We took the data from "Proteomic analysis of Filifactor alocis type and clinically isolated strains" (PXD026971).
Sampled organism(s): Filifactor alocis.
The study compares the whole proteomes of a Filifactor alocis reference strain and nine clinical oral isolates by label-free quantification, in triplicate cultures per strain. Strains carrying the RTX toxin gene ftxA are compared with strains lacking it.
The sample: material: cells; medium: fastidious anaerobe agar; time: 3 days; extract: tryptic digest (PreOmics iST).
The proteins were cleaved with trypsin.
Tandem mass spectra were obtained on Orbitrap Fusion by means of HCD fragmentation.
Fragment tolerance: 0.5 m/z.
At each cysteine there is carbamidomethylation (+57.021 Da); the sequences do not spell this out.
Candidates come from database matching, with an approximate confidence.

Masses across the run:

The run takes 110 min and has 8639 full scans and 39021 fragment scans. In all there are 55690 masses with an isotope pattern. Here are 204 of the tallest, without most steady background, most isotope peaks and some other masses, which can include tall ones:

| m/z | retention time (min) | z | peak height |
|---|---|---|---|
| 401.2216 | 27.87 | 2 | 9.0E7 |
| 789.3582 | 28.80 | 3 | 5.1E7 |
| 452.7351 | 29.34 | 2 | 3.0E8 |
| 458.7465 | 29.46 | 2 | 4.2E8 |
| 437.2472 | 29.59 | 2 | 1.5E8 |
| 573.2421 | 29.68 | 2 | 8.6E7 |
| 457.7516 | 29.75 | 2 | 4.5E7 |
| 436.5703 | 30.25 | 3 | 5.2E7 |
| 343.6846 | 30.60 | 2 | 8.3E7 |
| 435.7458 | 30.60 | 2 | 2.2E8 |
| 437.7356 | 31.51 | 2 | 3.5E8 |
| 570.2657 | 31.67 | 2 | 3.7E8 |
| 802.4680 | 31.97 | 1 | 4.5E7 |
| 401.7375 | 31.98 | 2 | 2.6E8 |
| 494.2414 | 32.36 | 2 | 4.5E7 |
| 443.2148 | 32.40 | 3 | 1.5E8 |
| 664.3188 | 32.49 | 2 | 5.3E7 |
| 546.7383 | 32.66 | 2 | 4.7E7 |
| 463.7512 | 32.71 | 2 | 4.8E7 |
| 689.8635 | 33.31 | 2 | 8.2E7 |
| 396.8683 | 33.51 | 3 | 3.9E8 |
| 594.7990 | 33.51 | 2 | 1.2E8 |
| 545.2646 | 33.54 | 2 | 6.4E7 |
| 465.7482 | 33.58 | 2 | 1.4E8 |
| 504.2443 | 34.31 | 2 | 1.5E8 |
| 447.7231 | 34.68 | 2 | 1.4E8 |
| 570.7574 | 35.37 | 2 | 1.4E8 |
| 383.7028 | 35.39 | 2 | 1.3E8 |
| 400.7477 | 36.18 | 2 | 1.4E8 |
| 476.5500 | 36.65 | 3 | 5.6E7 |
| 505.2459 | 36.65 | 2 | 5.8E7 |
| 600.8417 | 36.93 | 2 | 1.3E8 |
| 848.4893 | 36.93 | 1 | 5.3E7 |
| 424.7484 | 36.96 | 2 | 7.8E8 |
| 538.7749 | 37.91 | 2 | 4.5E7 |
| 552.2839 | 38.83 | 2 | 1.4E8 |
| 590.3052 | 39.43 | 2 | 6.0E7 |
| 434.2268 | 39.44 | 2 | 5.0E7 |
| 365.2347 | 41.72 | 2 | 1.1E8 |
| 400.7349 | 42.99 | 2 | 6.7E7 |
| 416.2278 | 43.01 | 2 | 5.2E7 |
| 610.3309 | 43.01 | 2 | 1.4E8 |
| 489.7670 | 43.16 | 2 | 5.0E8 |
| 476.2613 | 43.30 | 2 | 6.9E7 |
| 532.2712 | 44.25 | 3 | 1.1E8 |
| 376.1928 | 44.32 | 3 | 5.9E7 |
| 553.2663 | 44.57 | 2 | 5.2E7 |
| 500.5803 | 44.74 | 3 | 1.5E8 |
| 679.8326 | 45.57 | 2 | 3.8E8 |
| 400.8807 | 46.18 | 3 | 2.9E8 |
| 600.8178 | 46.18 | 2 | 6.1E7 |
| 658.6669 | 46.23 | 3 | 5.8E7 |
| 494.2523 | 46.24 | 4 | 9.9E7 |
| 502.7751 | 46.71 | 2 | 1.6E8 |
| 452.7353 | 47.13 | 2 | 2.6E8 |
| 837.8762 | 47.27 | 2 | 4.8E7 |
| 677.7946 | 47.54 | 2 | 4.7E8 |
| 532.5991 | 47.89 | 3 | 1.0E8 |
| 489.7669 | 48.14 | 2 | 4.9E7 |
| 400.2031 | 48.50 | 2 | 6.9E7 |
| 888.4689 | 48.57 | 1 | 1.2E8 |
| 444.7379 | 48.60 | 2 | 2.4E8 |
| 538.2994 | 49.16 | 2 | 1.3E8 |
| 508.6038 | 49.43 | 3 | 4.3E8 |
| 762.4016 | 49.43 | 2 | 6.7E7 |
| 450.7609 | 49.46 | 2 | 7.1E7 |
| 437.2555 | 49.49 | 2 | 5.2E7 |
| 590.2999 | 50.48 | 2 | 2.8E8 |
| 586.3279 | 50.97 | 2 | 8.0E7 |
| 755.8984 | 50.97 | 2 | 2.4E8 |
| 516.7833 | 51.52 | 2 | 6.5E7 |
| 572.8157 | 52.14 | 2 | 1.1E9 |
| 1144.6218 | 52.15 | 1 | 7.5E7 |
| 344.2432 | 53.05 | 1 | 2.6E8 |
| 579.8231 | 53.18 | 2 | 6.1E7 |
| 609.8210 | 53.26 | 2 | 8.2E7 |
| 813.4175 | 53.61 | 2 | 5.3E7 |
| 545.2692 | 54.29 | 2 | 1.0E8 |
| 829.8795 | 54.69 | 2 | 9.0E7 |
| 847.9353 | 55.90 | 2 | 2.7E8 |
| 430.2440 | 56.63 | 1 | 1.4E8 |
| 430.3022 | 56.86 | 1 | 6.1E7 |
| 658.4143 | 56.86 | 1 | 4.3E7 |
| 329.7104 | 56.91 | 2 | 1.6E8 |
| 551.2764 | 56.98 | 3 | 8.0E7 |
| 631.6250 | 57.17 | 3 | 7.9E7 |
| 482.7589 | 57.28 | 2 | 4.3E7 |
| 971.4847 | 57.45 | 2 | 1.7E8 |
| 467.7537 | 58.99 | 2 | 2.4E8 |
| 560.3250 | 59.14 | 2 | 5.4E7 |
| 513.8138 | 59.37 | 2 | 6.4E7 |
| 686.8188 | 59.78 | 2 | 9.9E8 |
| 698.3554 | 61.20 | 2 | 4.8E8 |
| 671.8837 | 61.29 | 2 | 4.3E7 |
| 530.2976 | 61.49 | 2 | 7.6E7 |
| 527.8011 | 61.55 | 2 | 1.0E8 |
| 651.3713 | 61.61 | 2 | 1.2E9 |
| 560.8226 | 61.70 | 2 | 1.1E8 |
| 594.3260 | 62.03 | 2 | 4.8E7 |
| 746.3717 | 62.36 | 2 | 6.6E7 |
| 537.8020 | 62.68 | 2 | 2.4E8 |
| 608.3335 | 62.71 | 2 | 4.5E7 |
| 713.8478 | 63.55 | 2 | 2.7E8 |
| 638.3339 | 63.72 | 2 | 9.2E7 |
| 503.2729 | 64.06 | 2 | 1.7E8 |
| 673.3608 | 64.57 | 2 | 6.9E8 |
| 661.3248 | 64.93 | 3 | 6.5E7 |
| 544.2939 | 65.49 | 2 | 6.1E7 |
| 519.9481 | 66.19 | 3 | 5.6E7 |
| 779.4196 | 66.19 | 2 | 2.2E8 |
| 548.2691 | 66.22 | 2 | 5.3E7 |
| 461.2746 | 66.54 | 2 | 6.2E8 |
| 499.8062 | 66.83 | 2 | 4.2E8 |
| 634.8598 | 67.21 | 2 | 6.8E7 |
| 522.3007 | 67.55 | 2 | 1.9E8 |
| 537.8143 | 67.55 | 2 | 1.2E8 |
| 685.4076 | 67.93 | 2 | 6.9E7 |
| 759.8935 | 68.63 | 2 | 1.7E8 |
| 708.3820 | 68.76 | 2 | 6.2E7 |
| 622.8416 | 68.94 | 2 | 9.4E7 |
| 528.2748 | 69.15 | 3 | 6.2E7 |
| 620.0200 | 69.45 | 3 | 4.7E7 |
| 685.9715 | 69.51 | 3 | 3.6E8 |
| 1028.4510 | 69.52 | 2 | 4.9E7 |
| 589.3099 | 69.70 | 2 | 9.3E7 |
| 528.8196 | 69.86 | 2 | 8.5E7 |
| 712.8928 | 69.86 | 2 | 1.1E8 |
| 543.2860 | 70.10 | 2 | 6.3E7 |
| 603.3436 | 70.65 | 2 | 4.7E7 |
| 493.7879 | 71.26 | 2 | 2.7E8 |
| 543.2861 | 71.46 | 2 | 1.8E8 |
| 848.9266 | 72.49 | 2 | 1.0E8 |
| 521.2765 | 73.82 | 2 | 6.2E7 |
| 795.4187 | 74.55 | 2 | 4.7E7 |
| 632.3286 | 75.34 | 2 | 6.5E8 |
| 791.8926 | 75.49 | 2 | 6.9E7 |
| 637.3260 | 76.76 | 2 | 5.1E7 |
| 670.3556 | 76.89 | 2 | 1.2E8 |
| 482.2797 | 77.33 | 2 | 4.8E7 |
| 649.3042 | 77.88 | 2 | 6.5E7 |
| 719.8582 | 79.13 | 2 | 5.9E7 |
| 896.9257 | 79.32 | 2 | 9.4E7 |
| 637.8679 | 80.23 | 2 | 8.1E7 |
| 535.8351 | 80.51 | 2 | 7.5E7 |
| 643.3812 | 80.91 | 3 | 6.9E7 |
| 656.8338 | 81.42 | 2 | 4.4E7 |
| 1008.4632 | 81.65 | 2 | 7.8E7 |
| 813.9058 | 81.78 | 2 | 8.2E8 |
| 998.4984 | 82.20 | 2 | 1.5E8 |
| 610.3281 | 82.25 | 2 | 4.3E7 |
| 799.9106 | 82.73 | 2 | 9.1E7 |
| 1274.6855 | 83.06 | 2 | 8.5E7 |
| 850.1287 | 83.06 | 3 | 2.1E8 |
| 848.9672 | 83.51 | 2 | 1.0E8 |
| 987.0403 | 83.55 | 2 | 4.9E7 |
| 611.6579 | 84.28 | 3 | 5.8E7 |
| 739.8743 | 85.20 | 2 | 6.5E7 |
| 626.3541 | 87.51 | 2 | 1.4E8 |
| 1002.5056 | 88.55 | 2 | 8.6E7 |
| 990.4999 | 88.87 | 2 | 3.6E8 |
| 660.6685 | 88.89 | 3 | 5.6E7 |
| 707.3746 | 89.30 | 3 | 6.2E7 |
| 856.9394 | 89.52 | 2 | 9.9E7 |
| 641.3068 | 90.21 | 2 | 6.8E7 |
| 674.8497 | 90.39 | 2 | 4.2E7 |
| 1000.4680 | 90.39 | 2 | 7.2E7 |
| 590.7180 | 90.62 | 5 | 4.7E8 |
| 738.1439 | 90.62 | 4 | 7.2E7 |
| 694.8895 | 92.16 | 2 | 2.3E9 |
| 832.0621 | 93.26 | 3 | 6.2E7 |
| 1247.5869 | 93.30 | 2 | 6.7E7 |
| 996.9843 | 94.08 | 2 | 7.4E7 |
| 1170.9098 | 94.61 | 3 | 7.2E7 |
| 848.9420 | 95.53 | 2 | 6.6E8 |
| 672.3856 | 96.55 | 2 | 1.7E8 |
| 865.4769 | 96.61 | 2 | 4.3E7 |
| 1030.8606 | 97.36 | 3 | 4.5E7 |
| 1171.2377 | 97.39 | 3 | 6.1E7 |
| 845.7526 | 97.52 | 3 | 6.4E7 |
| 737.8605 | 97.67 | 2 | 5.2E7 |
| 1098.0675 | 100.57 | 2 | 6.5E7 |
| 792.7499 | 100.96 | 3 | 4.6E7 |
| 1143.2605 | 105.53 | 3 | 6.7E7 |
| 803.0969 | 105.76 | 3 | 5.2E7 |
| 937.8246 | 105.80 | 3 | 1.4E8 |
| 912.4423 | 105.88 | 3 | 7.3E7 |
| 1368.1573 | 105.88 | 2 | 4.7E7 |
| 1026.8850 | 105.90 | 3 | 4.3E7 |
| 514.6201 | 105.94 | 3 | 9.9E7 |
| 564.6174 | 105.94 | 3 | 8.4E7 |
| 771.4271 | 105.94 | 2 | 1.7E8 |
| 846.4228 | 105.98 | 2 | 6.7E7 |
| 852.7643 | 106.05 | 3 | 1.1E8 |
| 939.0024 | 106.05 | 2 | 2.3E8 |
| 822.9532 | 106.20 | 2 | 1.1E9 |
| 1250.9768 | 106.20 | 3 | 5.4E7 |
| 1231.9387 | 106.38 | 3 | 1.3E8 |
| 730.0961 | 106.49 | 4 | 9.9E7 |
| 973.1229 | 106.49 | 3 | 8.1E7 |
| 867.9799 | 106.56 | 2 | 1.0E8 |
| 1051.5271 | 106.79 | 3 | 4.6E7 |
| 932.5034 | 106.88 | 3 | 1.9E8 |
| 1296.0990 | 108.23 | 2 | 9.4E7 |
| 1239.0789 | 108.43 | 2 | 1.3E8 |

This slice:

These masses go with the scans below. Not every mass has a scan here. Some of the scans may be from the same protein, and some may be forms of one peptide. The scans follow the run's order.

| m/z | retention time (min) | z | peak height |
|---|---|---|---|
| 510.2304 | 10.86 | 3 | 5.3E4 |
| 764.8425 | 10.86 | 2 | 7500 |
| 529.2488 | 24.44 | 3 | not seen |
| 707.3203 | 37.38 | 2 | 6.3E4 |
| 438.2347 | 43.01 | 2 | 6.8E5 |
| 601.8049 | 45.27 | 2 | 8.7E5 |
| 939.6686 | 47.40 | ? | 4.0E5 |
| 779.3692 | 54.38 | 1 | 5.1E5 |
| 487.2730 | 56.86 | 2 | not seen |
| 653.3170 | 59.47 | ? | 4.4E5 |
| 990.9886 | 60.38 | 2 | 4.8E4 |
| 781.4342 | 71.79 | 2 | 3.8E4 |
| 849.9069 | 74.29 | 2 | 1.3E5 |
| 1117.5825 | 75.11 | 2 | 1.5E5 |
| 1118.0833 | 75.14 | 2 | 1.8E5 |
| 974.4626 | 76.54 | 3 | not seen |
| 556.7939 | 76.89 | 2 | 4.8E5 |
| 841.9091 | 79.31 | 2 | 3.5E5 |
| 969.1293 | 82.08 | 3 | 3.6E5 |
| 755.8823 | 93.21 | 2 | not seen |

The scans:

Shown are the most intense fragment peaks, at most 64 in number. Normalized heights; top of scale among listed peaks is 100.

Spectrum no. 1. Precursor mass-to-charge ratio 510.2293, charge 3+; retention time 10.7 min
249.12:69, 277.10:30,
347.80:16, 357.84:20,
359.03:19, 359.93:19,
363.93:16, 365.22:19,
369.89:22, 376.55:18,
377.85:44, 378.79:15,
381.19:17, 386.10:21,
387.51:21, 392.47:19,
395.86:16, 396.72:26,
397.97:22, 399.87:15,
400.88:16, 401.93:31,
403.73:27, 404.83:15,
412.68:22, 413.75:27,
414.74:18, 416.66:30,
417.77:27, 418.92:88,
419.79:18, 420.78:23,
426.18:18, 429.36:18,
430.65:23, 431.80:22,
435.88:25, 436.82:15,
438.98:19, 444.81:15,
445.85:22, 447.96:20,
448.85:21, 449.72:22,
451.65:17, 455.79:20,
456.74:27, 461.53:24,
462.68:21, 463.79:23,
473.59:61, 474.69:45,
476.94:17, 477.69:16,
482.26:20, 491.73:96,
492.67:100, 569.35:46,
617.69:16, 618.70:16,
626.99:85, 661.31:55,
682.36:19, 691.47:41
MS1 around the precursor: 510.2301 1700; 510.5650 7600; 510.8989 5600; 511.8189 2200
Assignments: {"y6": 661.31, "y8²⁺ +SK": 438.98, "y9²⁺ +S": 482.26, "y11²⁺ +SS": 569.35, "y12²⁺ +D": 626.99, "y13²⁺ +E": 691.47, "b2 +FE": 277.10, "a2": 249.12}
Best match: FEDSSSSKPSSNEK
Confidence: firm, 99%
From: Stage V sporulation protein D (HMPREF0389_00303, D6GRU7)

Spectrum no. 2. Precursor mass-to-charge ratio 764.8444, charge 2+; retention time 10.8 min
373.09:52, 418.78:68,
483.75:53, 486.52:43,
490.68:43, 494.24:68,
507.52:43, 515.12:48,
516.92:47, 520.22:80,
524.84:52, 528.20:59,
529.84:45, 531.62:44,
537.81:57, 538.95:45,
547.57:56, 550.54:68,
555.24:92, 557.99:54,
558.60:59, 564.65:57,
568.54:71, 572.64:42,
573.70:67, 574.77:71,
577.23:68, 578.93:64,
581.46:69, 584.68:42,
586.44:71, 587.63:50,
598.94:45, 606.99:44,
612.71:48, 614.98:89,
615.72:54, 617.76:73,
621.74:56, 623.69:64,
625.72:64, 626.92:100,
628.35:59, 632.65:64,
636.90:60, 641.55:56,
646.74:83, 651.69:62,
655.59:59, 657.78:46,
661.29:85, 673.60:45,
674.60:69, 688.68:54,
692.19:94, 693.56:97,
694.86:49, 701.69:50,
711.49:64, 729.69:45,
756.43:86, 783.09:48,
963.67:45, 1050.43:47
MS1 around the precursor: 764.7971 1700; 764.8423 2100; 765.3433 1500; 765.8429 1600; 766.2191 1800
Assignments: {"y6": 661.29, "y9 +SSK": 963.67, "y10 +S": 1050.43}
Best match: FEDSSSSKPSSNEK
Confidence: good, 90%
From: Stage V sporulation protein D (HMPREF0389_00303, D6GRU7)

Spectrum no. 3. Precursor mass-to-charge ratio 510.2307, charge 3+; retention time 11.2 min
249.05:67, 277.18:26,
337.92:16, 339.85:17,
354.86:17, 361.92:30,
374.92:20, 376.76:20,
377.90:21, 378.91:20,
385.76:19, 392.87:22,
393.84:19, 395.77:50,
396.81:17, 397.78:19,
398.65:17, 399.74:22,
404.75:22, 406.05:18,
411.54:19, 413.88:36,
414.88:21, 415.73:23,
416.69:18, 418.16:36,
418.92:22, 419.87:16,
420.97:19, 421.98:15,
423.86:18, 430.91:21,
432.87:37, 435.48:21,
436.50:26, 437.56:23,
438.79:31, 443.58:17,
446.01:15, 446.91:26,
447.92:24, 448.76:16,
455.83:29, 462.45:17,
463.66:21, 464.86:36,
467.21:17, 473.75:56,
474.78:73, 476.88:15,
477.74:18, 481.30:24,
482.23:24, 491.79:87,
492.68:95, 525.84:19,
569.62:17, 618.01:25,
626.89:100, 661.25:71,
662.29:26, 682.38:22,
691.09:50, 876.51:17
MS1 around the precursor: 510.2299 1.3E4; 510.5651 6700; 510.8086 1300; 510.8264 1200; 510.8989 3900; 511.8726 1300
The same precursor as scan 1 and at about the same time. Shared peaks include that scan's b2, y6, y8²⁺, y9²⁺, y11²⁺ and y12²⁺.
Assignments: {"y6": 661.25, "y8 +SK": 876.51, "y8²⁺": 438.79, "y9²⁺ +S": 482.23, "y10²⁺ +S": 525.84, "y11²⁺ +S": 569.62, "y12²⁺ +D": 626.89, "b2 +FE": 277.18, "a2": 249.05, "y6+i": 662.29}
Best match: FEDSSSSKPSSNEK
Confidence: firm, 99%
From: Stage V sporulation protein D (HMPREF0389_00303, D6GRU7)

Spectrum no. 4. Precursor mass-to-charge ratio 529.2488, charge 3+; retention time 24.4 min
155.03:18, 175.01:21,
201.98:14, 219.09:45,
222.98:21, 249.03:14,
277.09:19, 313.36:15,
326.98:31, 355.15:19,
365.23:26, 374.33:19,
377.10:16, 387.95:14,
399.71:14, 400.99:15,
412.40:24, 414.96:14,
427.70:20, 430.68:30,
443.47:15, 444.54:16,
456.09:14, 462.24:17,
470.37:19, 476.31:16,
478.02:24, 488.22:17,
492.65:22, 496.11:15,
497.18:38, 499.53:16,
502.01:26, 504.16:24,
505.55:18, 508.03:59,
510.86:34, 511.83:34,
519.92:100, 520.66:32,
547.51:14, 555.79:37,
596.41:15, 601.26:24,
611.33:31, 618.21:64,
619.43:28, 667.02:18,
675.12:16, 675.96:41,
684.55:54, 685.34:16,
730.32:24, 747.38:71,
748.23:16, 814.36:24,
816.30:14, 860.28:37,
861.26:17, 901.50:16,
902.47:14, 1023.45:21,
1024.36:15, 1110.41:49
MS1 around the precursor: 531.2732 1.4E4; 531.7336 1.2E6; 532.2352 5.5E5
Assignments: {"y1 +R": 175.01, "y4 +NSK": 504.16, "y5 +N": 618.21, "y6 +E": 747.38, "y6²⁺": 374.33, "y7 +I": 860.28, "y7²⁺": 430.68, "y8 +Y": 1023.45, "y9 +S": 1110.41, "y9²⁺": 555.79, "y11²⁺ +EQ": 684.55, "b2 +AM(+15.99)": 219.09, "y5-NH3": 601.26, "y6+i": 748.23, "y7+i": 861.26, "y8+i": 1024.36}
Best match: AM(+15.99)EQSYIENNSKR
Confidence: firm, 99%
From: Stage V sporulation protein D (HMPREF0389_00303, D6GRU7)

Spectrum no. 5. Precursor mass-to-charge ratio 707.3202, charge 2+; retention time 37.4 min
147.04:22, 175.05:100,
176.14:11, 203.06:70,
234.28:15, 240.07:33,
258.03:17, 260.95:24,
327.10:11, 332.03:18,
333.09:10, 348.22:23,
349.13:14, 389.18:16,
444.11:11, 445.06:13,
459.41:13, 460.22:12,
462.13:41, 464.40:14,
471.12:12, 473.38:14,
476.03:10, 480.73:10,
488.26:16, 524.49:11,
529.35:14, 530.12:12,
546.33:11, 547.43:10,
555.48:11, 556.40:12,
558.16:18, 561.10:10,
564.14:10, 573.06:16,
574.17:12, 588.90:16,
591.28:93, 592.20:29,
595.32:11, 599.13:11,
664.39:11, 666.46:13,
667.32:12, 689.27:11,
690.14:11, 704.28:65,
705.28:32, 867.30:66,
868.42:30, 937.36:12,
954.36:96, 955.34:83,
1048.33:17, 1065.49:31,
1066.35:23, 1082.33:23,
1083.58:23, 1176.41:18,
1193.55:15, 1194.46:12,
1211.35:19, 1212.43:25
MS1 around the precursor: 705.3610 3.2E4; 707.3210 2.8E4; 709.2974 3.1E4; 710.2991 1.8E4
Assignments: {"y1 +K": 147.04, "y3 +NS": 348.22, "y4 +N": 462.13, "y5 +E": 591.28, "y6 +I": 704.28, "y7 +Y": 867.30, "y8 +S": 954.36, "y9 +Q": 1082.33, "y10 +E": 1211.35, "b2 +AM": 203.06, "b3 +E": 332.03, "y4-H2O": 444.11, "y8-NH3": 937.36, "b9-H2O": 1048.33, "a2": 175.05, "y5+i": 592.20, "y6+i": 705.28, "y7+i": 868.42}
Best match: AMEQSYIENNSK
Confidence: firm, 99%
From: Stage V sporulation protein D (HMPREF0389_00303, D6GRU7)

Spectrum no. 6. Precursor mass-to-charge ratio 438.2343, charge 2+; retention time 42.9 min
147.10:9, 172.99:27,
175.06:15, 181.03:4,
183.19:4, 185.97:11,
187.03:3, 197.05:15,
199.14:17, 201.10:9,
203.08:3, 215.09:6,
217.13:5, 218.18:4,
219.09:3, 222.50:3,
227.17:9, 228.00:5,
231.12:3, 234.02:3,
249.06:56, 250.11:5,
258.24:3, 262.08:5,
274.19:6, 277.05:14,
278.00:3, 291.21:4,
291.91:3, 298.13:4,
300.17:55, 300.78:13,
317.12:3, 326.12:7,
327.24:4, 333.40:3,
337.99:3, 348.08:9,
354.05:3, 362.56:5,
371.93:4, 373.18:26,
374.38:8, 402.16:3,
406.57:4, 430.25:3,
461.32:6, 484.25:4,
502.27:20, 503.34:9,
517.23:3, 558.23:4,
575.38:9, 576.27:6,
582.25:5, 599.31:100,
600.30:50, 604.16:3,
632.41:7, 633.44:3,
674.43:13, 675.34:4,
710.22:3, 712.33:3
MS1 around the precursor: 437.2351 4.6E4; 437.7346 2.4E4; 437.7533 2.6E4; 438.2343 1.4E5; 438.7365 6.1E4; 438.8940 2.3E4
Assignments: {"y1 +R": 175.06, "y2 +V": 274.19, "y3 +V": 373.18, "y4 +E": 502.27, "y5 +P": 599.31, "y5²⁺": 300.17, "b2 +FE": 277.05, "y4-H2O": 484.25, "y5-NH3": 582.25, "a2": 249.06, "y4+i": 503.34, "y5+i": 600.30}
Best match: FEPEVVR
Confidence: good, 85%
From: Stage V sporulation protein D (HMPREF0389_00303, D6GRU7)

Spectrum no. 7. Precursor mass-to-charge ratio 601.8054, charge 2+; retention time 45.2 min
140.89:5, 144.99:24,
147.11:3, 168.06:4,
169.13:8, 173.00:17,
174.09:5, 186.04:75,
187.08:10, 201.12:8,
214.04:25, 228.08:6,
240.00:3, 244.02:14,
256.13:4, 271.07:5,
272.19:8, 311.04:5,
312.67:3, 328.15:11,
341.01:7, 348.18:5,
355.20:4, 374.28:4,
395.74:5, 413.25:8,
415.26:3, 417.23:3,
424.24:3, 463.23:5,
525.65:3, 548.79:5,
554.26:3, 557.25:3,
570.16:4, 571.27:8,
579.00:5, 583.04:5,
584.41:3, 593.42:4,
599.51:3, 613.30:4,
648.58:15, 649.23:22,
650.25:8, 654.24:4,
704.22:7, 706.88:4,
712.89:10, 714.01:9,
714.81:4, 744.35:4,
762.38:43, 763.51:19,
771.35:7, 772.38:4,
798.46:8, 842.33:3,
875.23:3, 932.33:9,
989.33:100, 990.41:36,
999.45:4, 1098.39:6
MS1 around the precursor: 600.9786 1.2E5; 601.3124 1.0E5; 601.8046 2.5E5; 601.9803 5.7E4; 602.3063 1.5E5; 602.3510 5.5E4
Assignments: {"y1 +K": 147.11, "y3 +SN": 348.18, "y4 +D": 463.23, "y6 +GE": 649.23, "y7 +L": 762.38, "y9 +GI": 932.33, "y10 +G": 989.33, "b2 +NV": 214.04, "b3 +G": 271.07, "b4 +G": 328.15, "b6 +IL": 554.26, "y2-NH3": 244.02, "y7-H2O": 744.35, "b4-NH3": 311.04, "b5-NH3": 424.24, "a2": 186.04, "a5": 413.25, "y6+i": 650.25, "y7+i": 763.51, "y10+i": 990.41}
Best match: NVGGILGEDSNK
Confidence: firm, 99%
From: Stage V sporulation protein D (HMPREF0389_00303, D6GRU7)

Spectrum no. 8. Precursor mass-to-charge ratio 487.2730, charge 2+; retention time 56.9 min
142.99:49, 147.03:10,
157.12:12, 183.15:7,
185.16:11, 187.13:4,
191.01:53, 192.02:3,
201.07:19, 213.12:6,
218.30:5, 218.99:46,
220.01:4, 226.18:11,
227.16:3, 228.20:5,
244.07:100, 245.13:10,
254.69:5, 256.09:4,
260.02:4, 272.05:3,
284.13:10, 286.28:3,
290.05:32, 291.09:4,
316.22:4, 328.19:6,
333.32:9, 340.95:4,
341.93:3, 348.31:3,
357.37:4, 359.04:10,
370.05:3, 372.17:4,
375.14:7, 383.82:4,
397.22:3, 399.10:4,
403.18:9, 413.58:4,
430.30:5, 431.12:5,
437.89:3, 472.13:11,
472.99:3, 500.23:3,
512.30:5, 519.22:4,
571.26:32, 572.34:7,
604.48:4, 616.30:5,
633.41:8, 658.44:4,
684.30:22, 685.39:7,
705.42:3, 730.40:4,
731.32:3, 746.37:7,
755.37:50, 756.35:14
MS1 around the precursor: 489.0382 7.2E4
Assignments: {"y1 +K": 147.03, "y2 +P": 244.07, "y3 +D": 359.04, "y4 +I": 472.13, "y5 +V": 571.26, "y6 +I": 684.30, "y7 +A": 755.37, "b2 +SM": 218.99, "b3 +A": 290.05, "b4 +I": 403.18, "b7 +VID": 730.40, "b2-H2O": 201.07, "b3-H2O": 272.05, "a2": 191.01, "a4": 375.14, "y4+i": 472.99, "y5+i": 572.34, "y6+i": 685.39, "y7+i": 756.35}
Best match: SMAIVIDPK
Confidence: firm, 99%
From: Stage V sporulation protein D (HMPREF0389_00303, D6GRU7)

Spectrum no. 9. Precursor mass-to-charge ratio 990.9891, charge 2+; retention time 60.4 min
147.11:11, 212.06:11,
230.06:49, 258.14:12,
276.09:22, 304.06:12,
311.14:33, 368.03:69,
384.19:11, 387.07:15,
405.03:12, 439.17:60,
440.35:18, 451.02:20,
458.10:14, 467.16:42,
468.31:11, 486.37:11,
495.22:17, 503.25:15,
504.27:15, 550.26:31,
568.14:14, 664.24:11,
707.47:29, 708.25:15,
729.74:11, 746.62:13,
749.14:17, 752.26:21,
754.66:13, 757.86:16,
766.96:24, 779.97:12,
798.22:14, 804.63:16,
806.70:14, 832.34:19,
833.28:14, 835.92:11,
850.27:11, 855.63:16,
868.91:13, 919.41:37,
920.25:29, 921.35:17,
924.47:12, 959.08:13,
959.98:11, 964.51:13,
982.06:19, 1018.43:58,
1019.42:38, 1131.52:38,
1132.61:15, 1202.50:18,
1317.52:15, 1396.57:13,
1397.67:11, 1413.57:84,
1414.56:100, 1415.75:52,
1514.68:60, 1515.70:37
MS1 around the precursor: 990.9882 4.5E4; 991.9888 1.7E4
Assignments: {"y1 +K": 147.11, "y2 +E": 276.09, "y4 +NI": 503.25, "y8": 919.41, "y9 +V": 1018.43, "y10 +I": 1131.52, "y11 +A": 1202.50, "y13 +PN": 1413.57, "y13²⁺": 707.47, "y14 +T": 1514.68, "y14²⁺": 757.86, "y16²⁺ +GV": 835.92, "b2 +YM(+15.99)": 311.14, "b3 +G": 368.03, "b4 +V": 467.16, "b5 +T": 568.14, "b8 +PNA": 850.27, "y2-H2O": 258.14, "b5-H2O": 550.26, "a4": 439.17, "y7 or b8-H2O": 832.34, "precursor-H2O²⁺": 982.06, "b4+i": 468.31, "y9+i": 1019.42, "y10+i": 1132.61, "y14+i": 1515.70}
Best match: YM(+15.99)GVTPNAIVSNNTNIEK
Confidence: firm, 99%
From: Stage V sporulation protein D (HMPREF0389_00303, D6GRU7)

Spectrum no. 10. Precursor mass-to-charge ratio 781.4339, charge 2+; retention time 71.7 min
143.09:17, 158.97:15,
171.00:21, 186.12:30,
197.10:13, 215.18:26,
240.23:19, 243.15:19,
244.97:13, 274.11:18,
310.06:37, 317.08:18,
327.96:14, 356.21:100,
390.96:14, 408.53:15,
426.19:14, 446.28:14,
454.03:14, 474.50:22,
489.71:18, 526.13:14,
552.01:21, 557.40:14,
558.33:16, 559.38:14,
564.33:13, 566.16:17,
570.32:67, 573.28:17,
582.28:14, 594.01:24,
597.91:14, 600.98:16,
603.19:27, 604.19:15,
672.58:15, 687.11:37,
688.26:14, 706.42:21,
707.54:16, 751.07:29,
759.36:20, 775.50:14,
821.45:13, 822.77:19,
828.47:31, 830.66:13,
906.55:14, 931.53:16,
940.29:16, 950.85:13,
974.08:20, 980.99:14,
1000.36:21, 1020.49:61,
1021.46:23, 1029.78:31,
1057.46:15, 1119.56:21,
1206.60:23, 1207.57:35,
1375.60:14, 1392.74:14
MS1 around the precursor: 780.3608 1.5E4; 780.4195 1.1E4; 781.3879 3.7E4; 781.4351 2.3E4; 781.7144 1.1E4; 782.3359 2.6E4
Assignments: {"y3 +VAK": 317.08, "y4 +E": 446.28, "y6 +FI": 706.42, "y8 +TV": 906.55, "y9 +N": 1020.49, "y10 +V": 1119.56, "y11 +S": 1206.60, "b2 +AV": 171.00, "b4 +GQ": 356.21, "b5-NH3": 426.19, "a2": 143.09, "y9+i": 1021.46}
Best match: AVGQSVNTVFIEVAK
Confidence: firm, 99%
From: Stage V sporulation protein D (HMPREF0389_00303, D6GRU7)

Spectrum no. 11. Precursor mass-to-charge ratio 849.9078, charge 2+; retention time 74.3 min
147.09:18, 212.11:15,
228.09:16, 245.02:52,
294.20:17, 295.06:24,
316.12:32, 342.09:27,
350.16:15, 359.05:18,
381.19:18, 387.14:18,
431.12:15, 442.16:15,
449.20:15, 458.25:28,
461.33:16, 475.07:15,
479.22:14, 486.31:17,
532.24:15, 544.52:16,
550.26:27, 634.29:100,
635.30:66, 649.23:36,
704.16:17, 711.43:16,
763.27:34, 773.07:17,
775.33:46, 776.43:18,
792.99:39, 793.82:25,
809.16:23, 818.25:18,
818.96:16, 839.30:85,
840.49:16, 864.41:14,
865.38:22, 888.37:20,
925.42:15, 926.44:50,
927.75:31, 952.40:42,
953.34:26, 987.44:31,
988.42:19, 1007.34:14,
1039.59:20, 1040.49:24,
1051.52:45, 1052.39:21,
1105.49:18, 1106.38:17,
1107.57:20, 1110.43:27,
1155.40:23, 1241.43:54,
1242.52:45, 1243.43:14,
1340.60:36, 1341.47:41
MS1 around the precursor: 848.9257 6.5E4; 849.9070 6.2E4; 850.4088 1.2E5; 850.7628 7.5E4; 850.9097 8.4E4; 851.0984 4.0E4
Assignments: {"y1 +K": 147.09, "y2 +F": 294.20, "y6": 634.29, "y7 +E": 763.27, "y8 +Y": 926.44, "y9 +L": 1039.59, "y11 +SD": 1241.43, "y12 +V": 1340.60, "y14²⁺ +PM(+15.99)": 792.99, "b2 +NP": 212.11, "b3 +M(+15.99)": 359.05, "b4 +V": 458.25, "b3-NH3": 342.09, "y11+i": 1242.52}
Best match: NPM(+15.99)VSDLYEPGSVFK
Confidence: firm, 99%
From: Stage V sporulation protein D (HMPREF0389_00303, D6GRU7)

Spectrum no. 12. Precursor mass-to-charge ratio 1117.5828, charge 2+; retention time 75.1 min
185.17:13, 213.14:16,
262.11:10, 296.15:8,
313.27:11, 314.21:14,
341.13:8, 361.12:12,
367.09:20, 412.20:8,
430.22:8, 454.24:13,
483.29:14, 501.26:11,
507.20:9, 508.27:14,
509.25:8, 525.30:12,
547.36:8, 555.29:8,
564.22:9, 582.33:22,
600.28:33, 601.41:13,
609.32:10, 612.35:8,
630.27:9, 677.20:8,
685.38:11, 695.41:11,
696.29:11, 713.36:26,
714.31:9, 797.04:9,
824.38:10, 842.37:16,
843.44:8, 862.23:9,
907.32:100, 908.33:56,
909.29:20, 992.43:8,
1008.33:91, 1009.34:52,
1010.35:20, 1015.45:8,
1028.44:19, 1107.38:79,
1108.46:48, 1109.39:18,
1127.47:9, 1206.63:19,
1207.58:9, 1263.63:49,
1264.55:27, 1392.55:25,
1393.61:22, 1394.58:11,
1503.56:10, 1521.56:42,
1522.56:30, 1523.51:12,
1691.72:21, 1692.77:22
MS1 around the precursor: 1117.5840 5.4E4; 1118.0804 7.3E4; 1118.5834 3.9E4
Assignments: {"y2 +DK": 262.11, "y3 +V": 361.12, "y4 +F": 508.27, "y5 +T": 609.32, "y8 +PNS": 907.32, "y9 +T": 1008.33, "y10 +V": 1107.38, "y11 +V": 1206.63, "y12 +G": 1263.63, "y13 +E": 1392.55, "y14 +E": 1521.56, "y16 +GI": 1691.72, "b2 +VI": 213.14, "b3 +T": 314.21, "b7": 600.28, "b8 +I": 713.36, "b9 +E": 842.37, "b11 +EG": 1028.44, "b12 +V": 1127.47, "y14-H2O": 1503.56, "b3-H2O": 296.15, "b4-H2O": 367.09, "b5-H2O": 454.24, "b6-H2O": 525.30, "b7-H2O": 582.33, "b8-H2O": 695.41, "b9-H2O": 824.38, "a2": 185.17, "a8": 685.38, "b7+i": 601.41, "b8+i": 714.31, "b9+i": 843.44, "y8+i": 908.33, "y9+i": 1009.34, "y11+i": 1207.58, "y12+i": 1264.55, "y13+i": 1393.61, "y14+i": 1522.56, "y16+i": 1692.77}
Best match: VITASAGIEEGVVTPNSTFVDK
Confidence: firm, 99%
From: Stage V sporulation protein D (HMPREF0389_00303, D6GRU7)

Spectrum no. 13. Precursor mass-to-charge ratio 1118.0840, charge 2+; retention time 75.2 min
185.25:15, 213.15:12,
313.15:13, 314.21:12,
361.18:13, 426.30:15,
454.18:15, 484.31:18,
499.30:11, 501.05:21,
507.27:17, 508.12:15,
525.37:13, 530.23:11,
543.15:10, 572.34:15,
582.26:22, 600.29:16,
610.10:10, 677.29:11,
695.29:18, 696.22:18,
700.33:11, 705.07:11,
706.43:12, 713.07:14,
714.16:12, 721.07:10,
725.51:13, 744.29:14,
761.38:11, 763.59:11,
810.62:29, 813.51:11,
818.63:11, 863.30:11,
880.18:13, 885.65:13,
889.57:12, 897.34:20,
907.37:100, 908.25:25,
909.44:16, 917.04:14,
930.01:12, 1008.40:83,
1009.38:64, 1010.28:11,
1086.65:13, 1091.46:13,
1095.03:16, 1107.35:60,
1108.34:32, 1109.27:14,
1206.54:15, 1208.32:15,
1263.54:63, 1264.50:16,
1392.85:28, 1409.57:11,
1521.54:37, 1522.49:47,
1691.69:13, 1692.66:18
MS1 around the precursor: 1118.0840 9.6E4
Assignments: {"y3 +VDK": 361.18, "y8": 907.37, "y9 +T": 1008.40, "y10 +V": 1107.35, "y11 +V": 1206.54, "y12 +G": 1263.54, "y13 +E": 1392.85, "y14 +E": 1521.54, "y14²⁺": 761.38, "y16 +GI": 1691.69, "b2 +VI": 213.15, "b6": 543.15, "b7 +G": 600.29, "b8 +I": 713.07, "b5-H2O": 454.18, "b6-H2O": 525.37, "b7-H2O": 582.26, "b8-H2O": 695.29, "a2": 185.25, "a7": 572.34, "y8+i": 908.25, "y9+i": 1009.38, "y12+i": 1264.50}
Best match: VITASAGIEEGVVTPNSTFVDK with an M+1 precursor
Confidence: firm, 99%
From: Stage V sporulation protein D (HMPREF0389_00303, D6GRU7)

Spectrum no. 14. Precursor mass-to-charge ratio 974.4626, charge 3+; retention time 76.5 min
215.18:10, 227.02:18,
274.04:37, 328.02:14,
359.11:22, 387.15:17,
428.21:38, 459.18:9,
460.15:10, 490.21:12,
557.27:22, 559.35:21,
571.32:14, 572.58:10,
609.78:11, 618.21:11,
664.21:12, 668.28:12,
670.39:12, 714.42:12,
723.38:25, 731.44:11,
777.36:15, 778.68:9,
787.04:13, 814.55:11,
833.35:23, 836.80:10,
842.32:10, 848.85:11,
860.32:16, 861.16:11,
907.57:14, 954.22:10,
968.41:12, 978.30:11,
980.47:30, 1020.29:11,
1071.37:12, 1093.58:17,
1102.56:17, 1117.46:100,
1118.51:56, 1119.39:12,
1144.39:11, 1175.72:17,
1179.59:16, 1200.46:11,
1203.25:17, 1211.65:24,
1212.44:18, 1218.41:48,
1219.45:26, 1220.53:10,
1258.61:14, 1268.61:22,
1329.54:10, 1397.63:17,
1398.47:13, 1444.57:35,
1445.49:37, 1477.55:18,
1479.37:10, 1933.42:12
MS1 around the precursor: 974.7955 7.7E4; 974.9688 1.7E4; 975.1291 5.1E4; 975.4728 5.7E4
Assignments: {"y4": 664.21, "y5 +L": 777.36, "y7 +NE": 1020.29, "y8 +P": 1117.46, "y8²⁺": 559.35, "y9 +T": 1218.41, "y9²⁺": 609.78, "y11 +PE": 1444.57, "y18²⁺": 1102.56, "y20²⁺ +AM(+15.99)": 1211.65, "b3 +TGD": 274.04, "b4 +I": 387.15, "b6 +LA": 571.32, "b9 +M(+15.99)AA": 860.32, "b14": 1477.55, "y10-H2O": 1329.54, "y18-H2O²⁺": 1093.58, "b9-H2O": 842.32, "a4": 359.11, "b12 or y9-H2O": 1200.46, "precursor-H2O³⁺": 968.41, "b9+i": 861.16, "y8+i": 1118.51, "y9+i": 1219.45, "y11+i": 1445.49}
Best match: TGDILAM(+15.99)AAKPDYNPETPNELYYYR
Confidence: firm, 99%
From: Stage V sporulation protein D (HMPREF0389_00303, D6GRU7)

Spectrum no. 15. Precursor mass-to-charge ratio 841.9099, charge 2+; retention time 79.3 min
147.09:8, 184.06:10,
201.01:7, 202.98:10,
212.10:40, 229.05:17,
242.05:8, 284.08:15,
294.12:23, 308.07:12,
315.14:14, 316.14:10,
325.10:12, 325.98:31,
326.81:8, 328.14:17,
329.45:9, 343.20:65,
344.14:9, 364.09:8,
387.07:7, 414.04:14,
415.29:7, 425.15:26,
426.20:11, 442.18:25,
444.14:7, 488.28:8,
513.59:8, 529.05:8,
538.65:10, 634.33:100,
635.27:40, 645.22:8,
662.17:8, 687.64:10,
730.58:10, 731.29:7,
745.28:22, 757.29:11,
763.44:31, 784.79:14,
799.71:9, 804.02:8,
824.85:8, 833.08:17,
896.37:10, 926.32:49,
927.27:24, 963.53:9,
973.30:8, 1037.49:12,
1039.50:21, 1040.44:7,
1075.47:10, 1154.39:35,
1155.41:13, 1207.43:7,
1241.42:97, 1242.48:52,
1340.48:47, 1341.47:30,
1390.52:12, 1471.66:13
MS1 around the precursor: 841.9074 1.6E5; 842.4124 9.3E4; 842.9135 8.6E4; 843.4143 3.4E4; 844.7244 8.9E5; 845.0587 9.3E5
Compared with scan 11, this peptide measures about 16.00 Da lighter. The peaks in common include that scan's y1, y2, y6, y7, y8, y9, y11 and y12. Moved by the same mass, divided by the ion's charge: that scan's b3 to 343.20, b4 to 442.18, y14²⁺ to 784.79.
Assignments: {"y1 +K": 147.09, "y2 +F": 294.12, "y6": 634.33, "y7 +E": 763.44, "y8 +Y": 926.32, "y9 +L": 1039.50, "y10 +D": 1154.39, "y11 +S": 1241.42, "y12 +V": 1340.48, "y13 +M": 1471.66, "y14²⁺ +P": 784.79, "b2 +NP": 212.10, "b3 +M": 343.20, "b4 +V": 442.18, "b5 +S": 529.05, "b7 +DL": 757.29, "y7-H2O": 745.28, "b3-H2O": 325.10, "b3-NH3": 325.98, "b4-NH3": 425.15, "a2": 184.06, "a3": 315.14, "a4": 414.04, "precursor-H2O²⁺": 833.08, "y6+i": 635.27, "y8+i": 927.27, "y9+i": 1040.44, "y10+i": 1155.41, "y11+i": 1242.48, "y12+i": 1341.47}
Best match: NPMVSDLYEPGSVFK
Confidence: firm, 99%
From: Stage V sporulation protein D (HMPREF0389_00303, D6GRU7)

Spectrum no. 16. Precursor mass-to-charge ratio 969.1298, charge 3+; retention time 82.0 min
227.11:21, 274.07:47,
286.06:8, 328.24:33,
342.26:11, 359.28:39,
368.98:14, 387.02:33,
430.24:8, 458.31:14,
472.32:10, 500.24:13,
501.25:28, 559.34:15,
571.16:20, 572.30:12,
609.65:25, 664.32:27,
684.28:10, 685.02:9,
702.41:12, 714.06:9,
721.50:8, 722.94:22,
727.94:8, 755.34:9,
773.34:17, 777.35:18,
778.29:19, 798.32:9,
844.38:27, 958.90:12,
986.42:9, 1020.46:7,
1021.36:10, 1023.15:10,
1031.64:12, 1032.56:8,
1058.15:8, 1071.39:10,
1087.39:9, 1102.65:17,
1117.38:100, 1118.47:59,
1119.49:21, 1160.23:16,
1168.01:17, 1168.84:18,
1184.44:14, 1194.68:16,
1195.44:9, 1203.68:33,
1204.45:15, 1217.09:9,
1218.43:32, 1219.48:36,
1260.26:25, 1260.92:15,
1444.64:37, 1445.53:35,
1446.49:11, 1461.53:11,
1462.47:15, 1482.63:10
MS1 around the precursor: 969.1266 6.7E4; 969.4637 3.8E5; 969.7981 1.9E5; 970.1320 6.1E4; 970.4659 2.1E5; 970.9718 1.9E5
Against scan 14, the neutral mass is about 16.00 Da lighter. The peaks in common include that scan's y4, y5, y7, y8, y8²⁺, y9, y11 and y18²⁺. Moved by the same mass, divided by the ion's charge: scan 14's b14 to 1461.53, y20²⁺ to 1203.68.
Assignments: {"y3 +YYR": 501.25, "y4 +Y": 664.32, "y5 +L": 777.35, "y7 +NE": 1020.46, "y8 +P": 1117.38, "y8²⁺": 559.34, "y9 +T": 1218.43, "y11 +PE": 1444.64, "y16²⁺": 1031.64, "y18²⁺ +AA": 1102.65, "y19²⁺ +M": 1168.01, "y20²⁺ +A": 1203.68, "y21²⁺ +L": 1260.26, "b3 +TGD": 274.07, "b4 +I": 387.02, "b5 +L": 500.24, "b6 +A": 571.16, "b6²⁺": 286.06, "b7 +M": 702.41, "b8 +A": 773.34, "b12": 1184.44, "b14 +YN": 1461.53, "y17-H2O²⁺": 1058.15, "b7-H2O": 684.28, "b8-H2O": 755.34, "b9 or b16²⁺": 844.38, "y8+i": 1118.47, "y11+i": 1445.53}
Best match: TGDILAMAAKPDYNPETPNELYYYR
Confidence: firm, 99%
From: Stage V sporulation protein D (HMPREF0389_00303, D6GRU7)

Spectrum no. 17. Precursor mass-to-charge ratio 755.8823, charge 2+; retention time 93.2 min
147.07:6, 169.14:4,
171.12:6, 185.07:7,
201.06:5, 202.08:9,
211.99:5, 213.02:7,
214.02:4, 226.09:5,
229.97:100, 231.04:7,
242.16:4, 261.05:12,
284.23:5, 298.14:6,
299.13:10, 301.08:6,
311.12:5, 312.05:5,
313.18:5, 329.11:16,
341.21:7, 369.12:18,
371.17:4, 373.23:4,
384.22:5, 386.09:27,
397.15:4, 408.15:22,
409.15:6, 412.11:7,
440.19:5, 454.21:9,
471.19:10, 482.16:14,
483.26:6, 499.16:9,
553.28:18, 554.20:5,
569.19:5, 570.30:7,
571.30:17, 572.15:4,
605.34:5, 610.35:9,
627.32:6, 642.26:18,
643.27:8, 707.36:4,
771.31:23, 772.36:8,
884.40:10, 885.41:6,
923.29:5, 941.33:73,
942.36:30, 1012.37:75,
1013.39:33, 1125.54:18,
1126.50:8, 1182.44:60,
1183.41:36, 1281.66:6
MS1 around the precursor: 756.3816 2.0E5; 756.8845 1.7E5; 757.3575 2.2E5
Assignments: {"y1 +K": 147.07, "y2 +N": 261.05, "y3 +F": 408.15, "y4 +Y": 571.30, "y5 +A": 642.26, "y6 +E": 771.31, "y7 +I": 884.40, "y8 +G": 941.33, "y9 +A": 1012.37, "y10 +L": 1125.54, "y11 +G": 1182.44, "y12 +V": 1281.66, "b2 +DN": 229.97, "b3 +V": 329.11, "b4 +G": 386.09, "b5 +L": 499.16, "b6 +A": 570.30, "b7 +G": 627.32, "b2-H2O": 211.99, "b2-NH3": 213.02, "b3-H2O": 311.12, "b4-NH3": 369.12, "b5-NH3": 482.16, "b7-NH3": 610.35, "a2": 202.08, "a3": 301.08, "a5 or y8²⁺": 471.19, "b6-NH3 or y4-H2O": 553.28, "y3+i": 409.15, "y4+i": 572.15, "y5+i": 643.27, "y6+i": 772.36, "y7+i": 885.41, "y8+i": 942.36, "y9+i": 1013.39, "y10+i": 1126.50, "y11+i": 1183.41}
Best match: DNVGLAGIEAYFNK
Confidence: firm, 99%
From: Stage V sporulation protein D (HMPREF0389_00303, D6GRU7)

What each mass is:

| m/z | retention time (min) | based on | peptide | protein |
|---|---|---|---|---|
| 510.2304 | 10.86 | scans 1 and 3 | FEDSSSSKPSSNEK | Stage V sporulation protein D (D6GRU7) |
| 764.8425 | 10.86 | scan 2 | FEDSSSSKPSSNEK | Stage V sporulation protein D (D6GRU7) |
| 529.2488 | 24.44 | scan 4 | AM(+15.99)EQSYIENNSKR | Stage V sporulation protein D (D6GRU7) |
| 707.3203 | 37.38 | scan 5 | AMEQSYIENNSK | Stage V sporulation protein D (D6GRU7) |
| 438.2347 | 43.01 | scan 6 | FEPEVVR | Stage V sporulation protein D (D6GRU7) |
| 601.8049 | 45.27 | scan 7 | NVGGILGEDSNK | Stage V sporulation protein D (D6GRU7) |
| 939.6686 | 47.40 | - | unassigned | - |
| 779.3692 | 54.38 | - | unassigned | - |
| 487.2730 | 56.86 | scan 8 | SMAIVIDPK | Stage V sporulation protein D (D6GRU7) |
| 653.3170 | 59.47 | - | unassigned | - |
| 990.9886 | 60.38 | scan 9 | YM(+15.99)GVTPNAIVSNNTNIEK | Stage V sporulation protein D (D6GRU7) |
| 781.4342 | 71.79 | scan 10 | AVGQSVNTVFIEVAK | Stage V sporulation protein D (D6GRU7) |
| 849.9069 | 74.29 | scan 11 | NPM(+15.99)VSDLYEPGSVFK | Stage V sporulation protein D (D6GRU7) |
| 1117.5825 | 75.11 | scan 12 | VITASAGIEEGVVTPNSTFVDK | Stage V sporulation protein D (D6GRU7) |
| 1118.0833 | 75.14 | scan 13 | VITASAGIEEGVVTPNSTFVDK with an M+1 precursor | Stage V sporulation protein D (D6GRU7) |
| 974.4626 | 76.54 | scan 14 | TGDILAM(+15.99)AAKPDYNPETPNELYYYR | Stage V sporulation protein D (D6GRU7) |
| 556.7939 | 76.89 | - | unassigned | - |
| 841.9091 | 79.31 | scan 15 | NPMVSDLYEPGSVFK | Stage V sporulation protein D (D6GRU7) |
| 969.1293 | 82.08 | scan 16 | TGDILAMAAKPDYNPETPNELYYYR | Stage V sporulation protein D (D6GRU7) |
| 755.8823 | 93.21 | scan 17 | DNVGLAGIEAYFNK | Stage V sporulation protein D (D6GRU7) |

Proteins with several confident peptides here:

- Scans 1, 2, 3, 4, 5, 6, 7, 8, 9, 10, 11, 12, 13, 14, 15, 16 and 17: 12 peptides of Stage V sporulation protein D (HMPREF0389_00303, D6GRU7). These scans cover residues 112-123, 185-198, 249-295, 319-355, 381-395, 487-493, 597-614 and 734-747 of its 795 residues.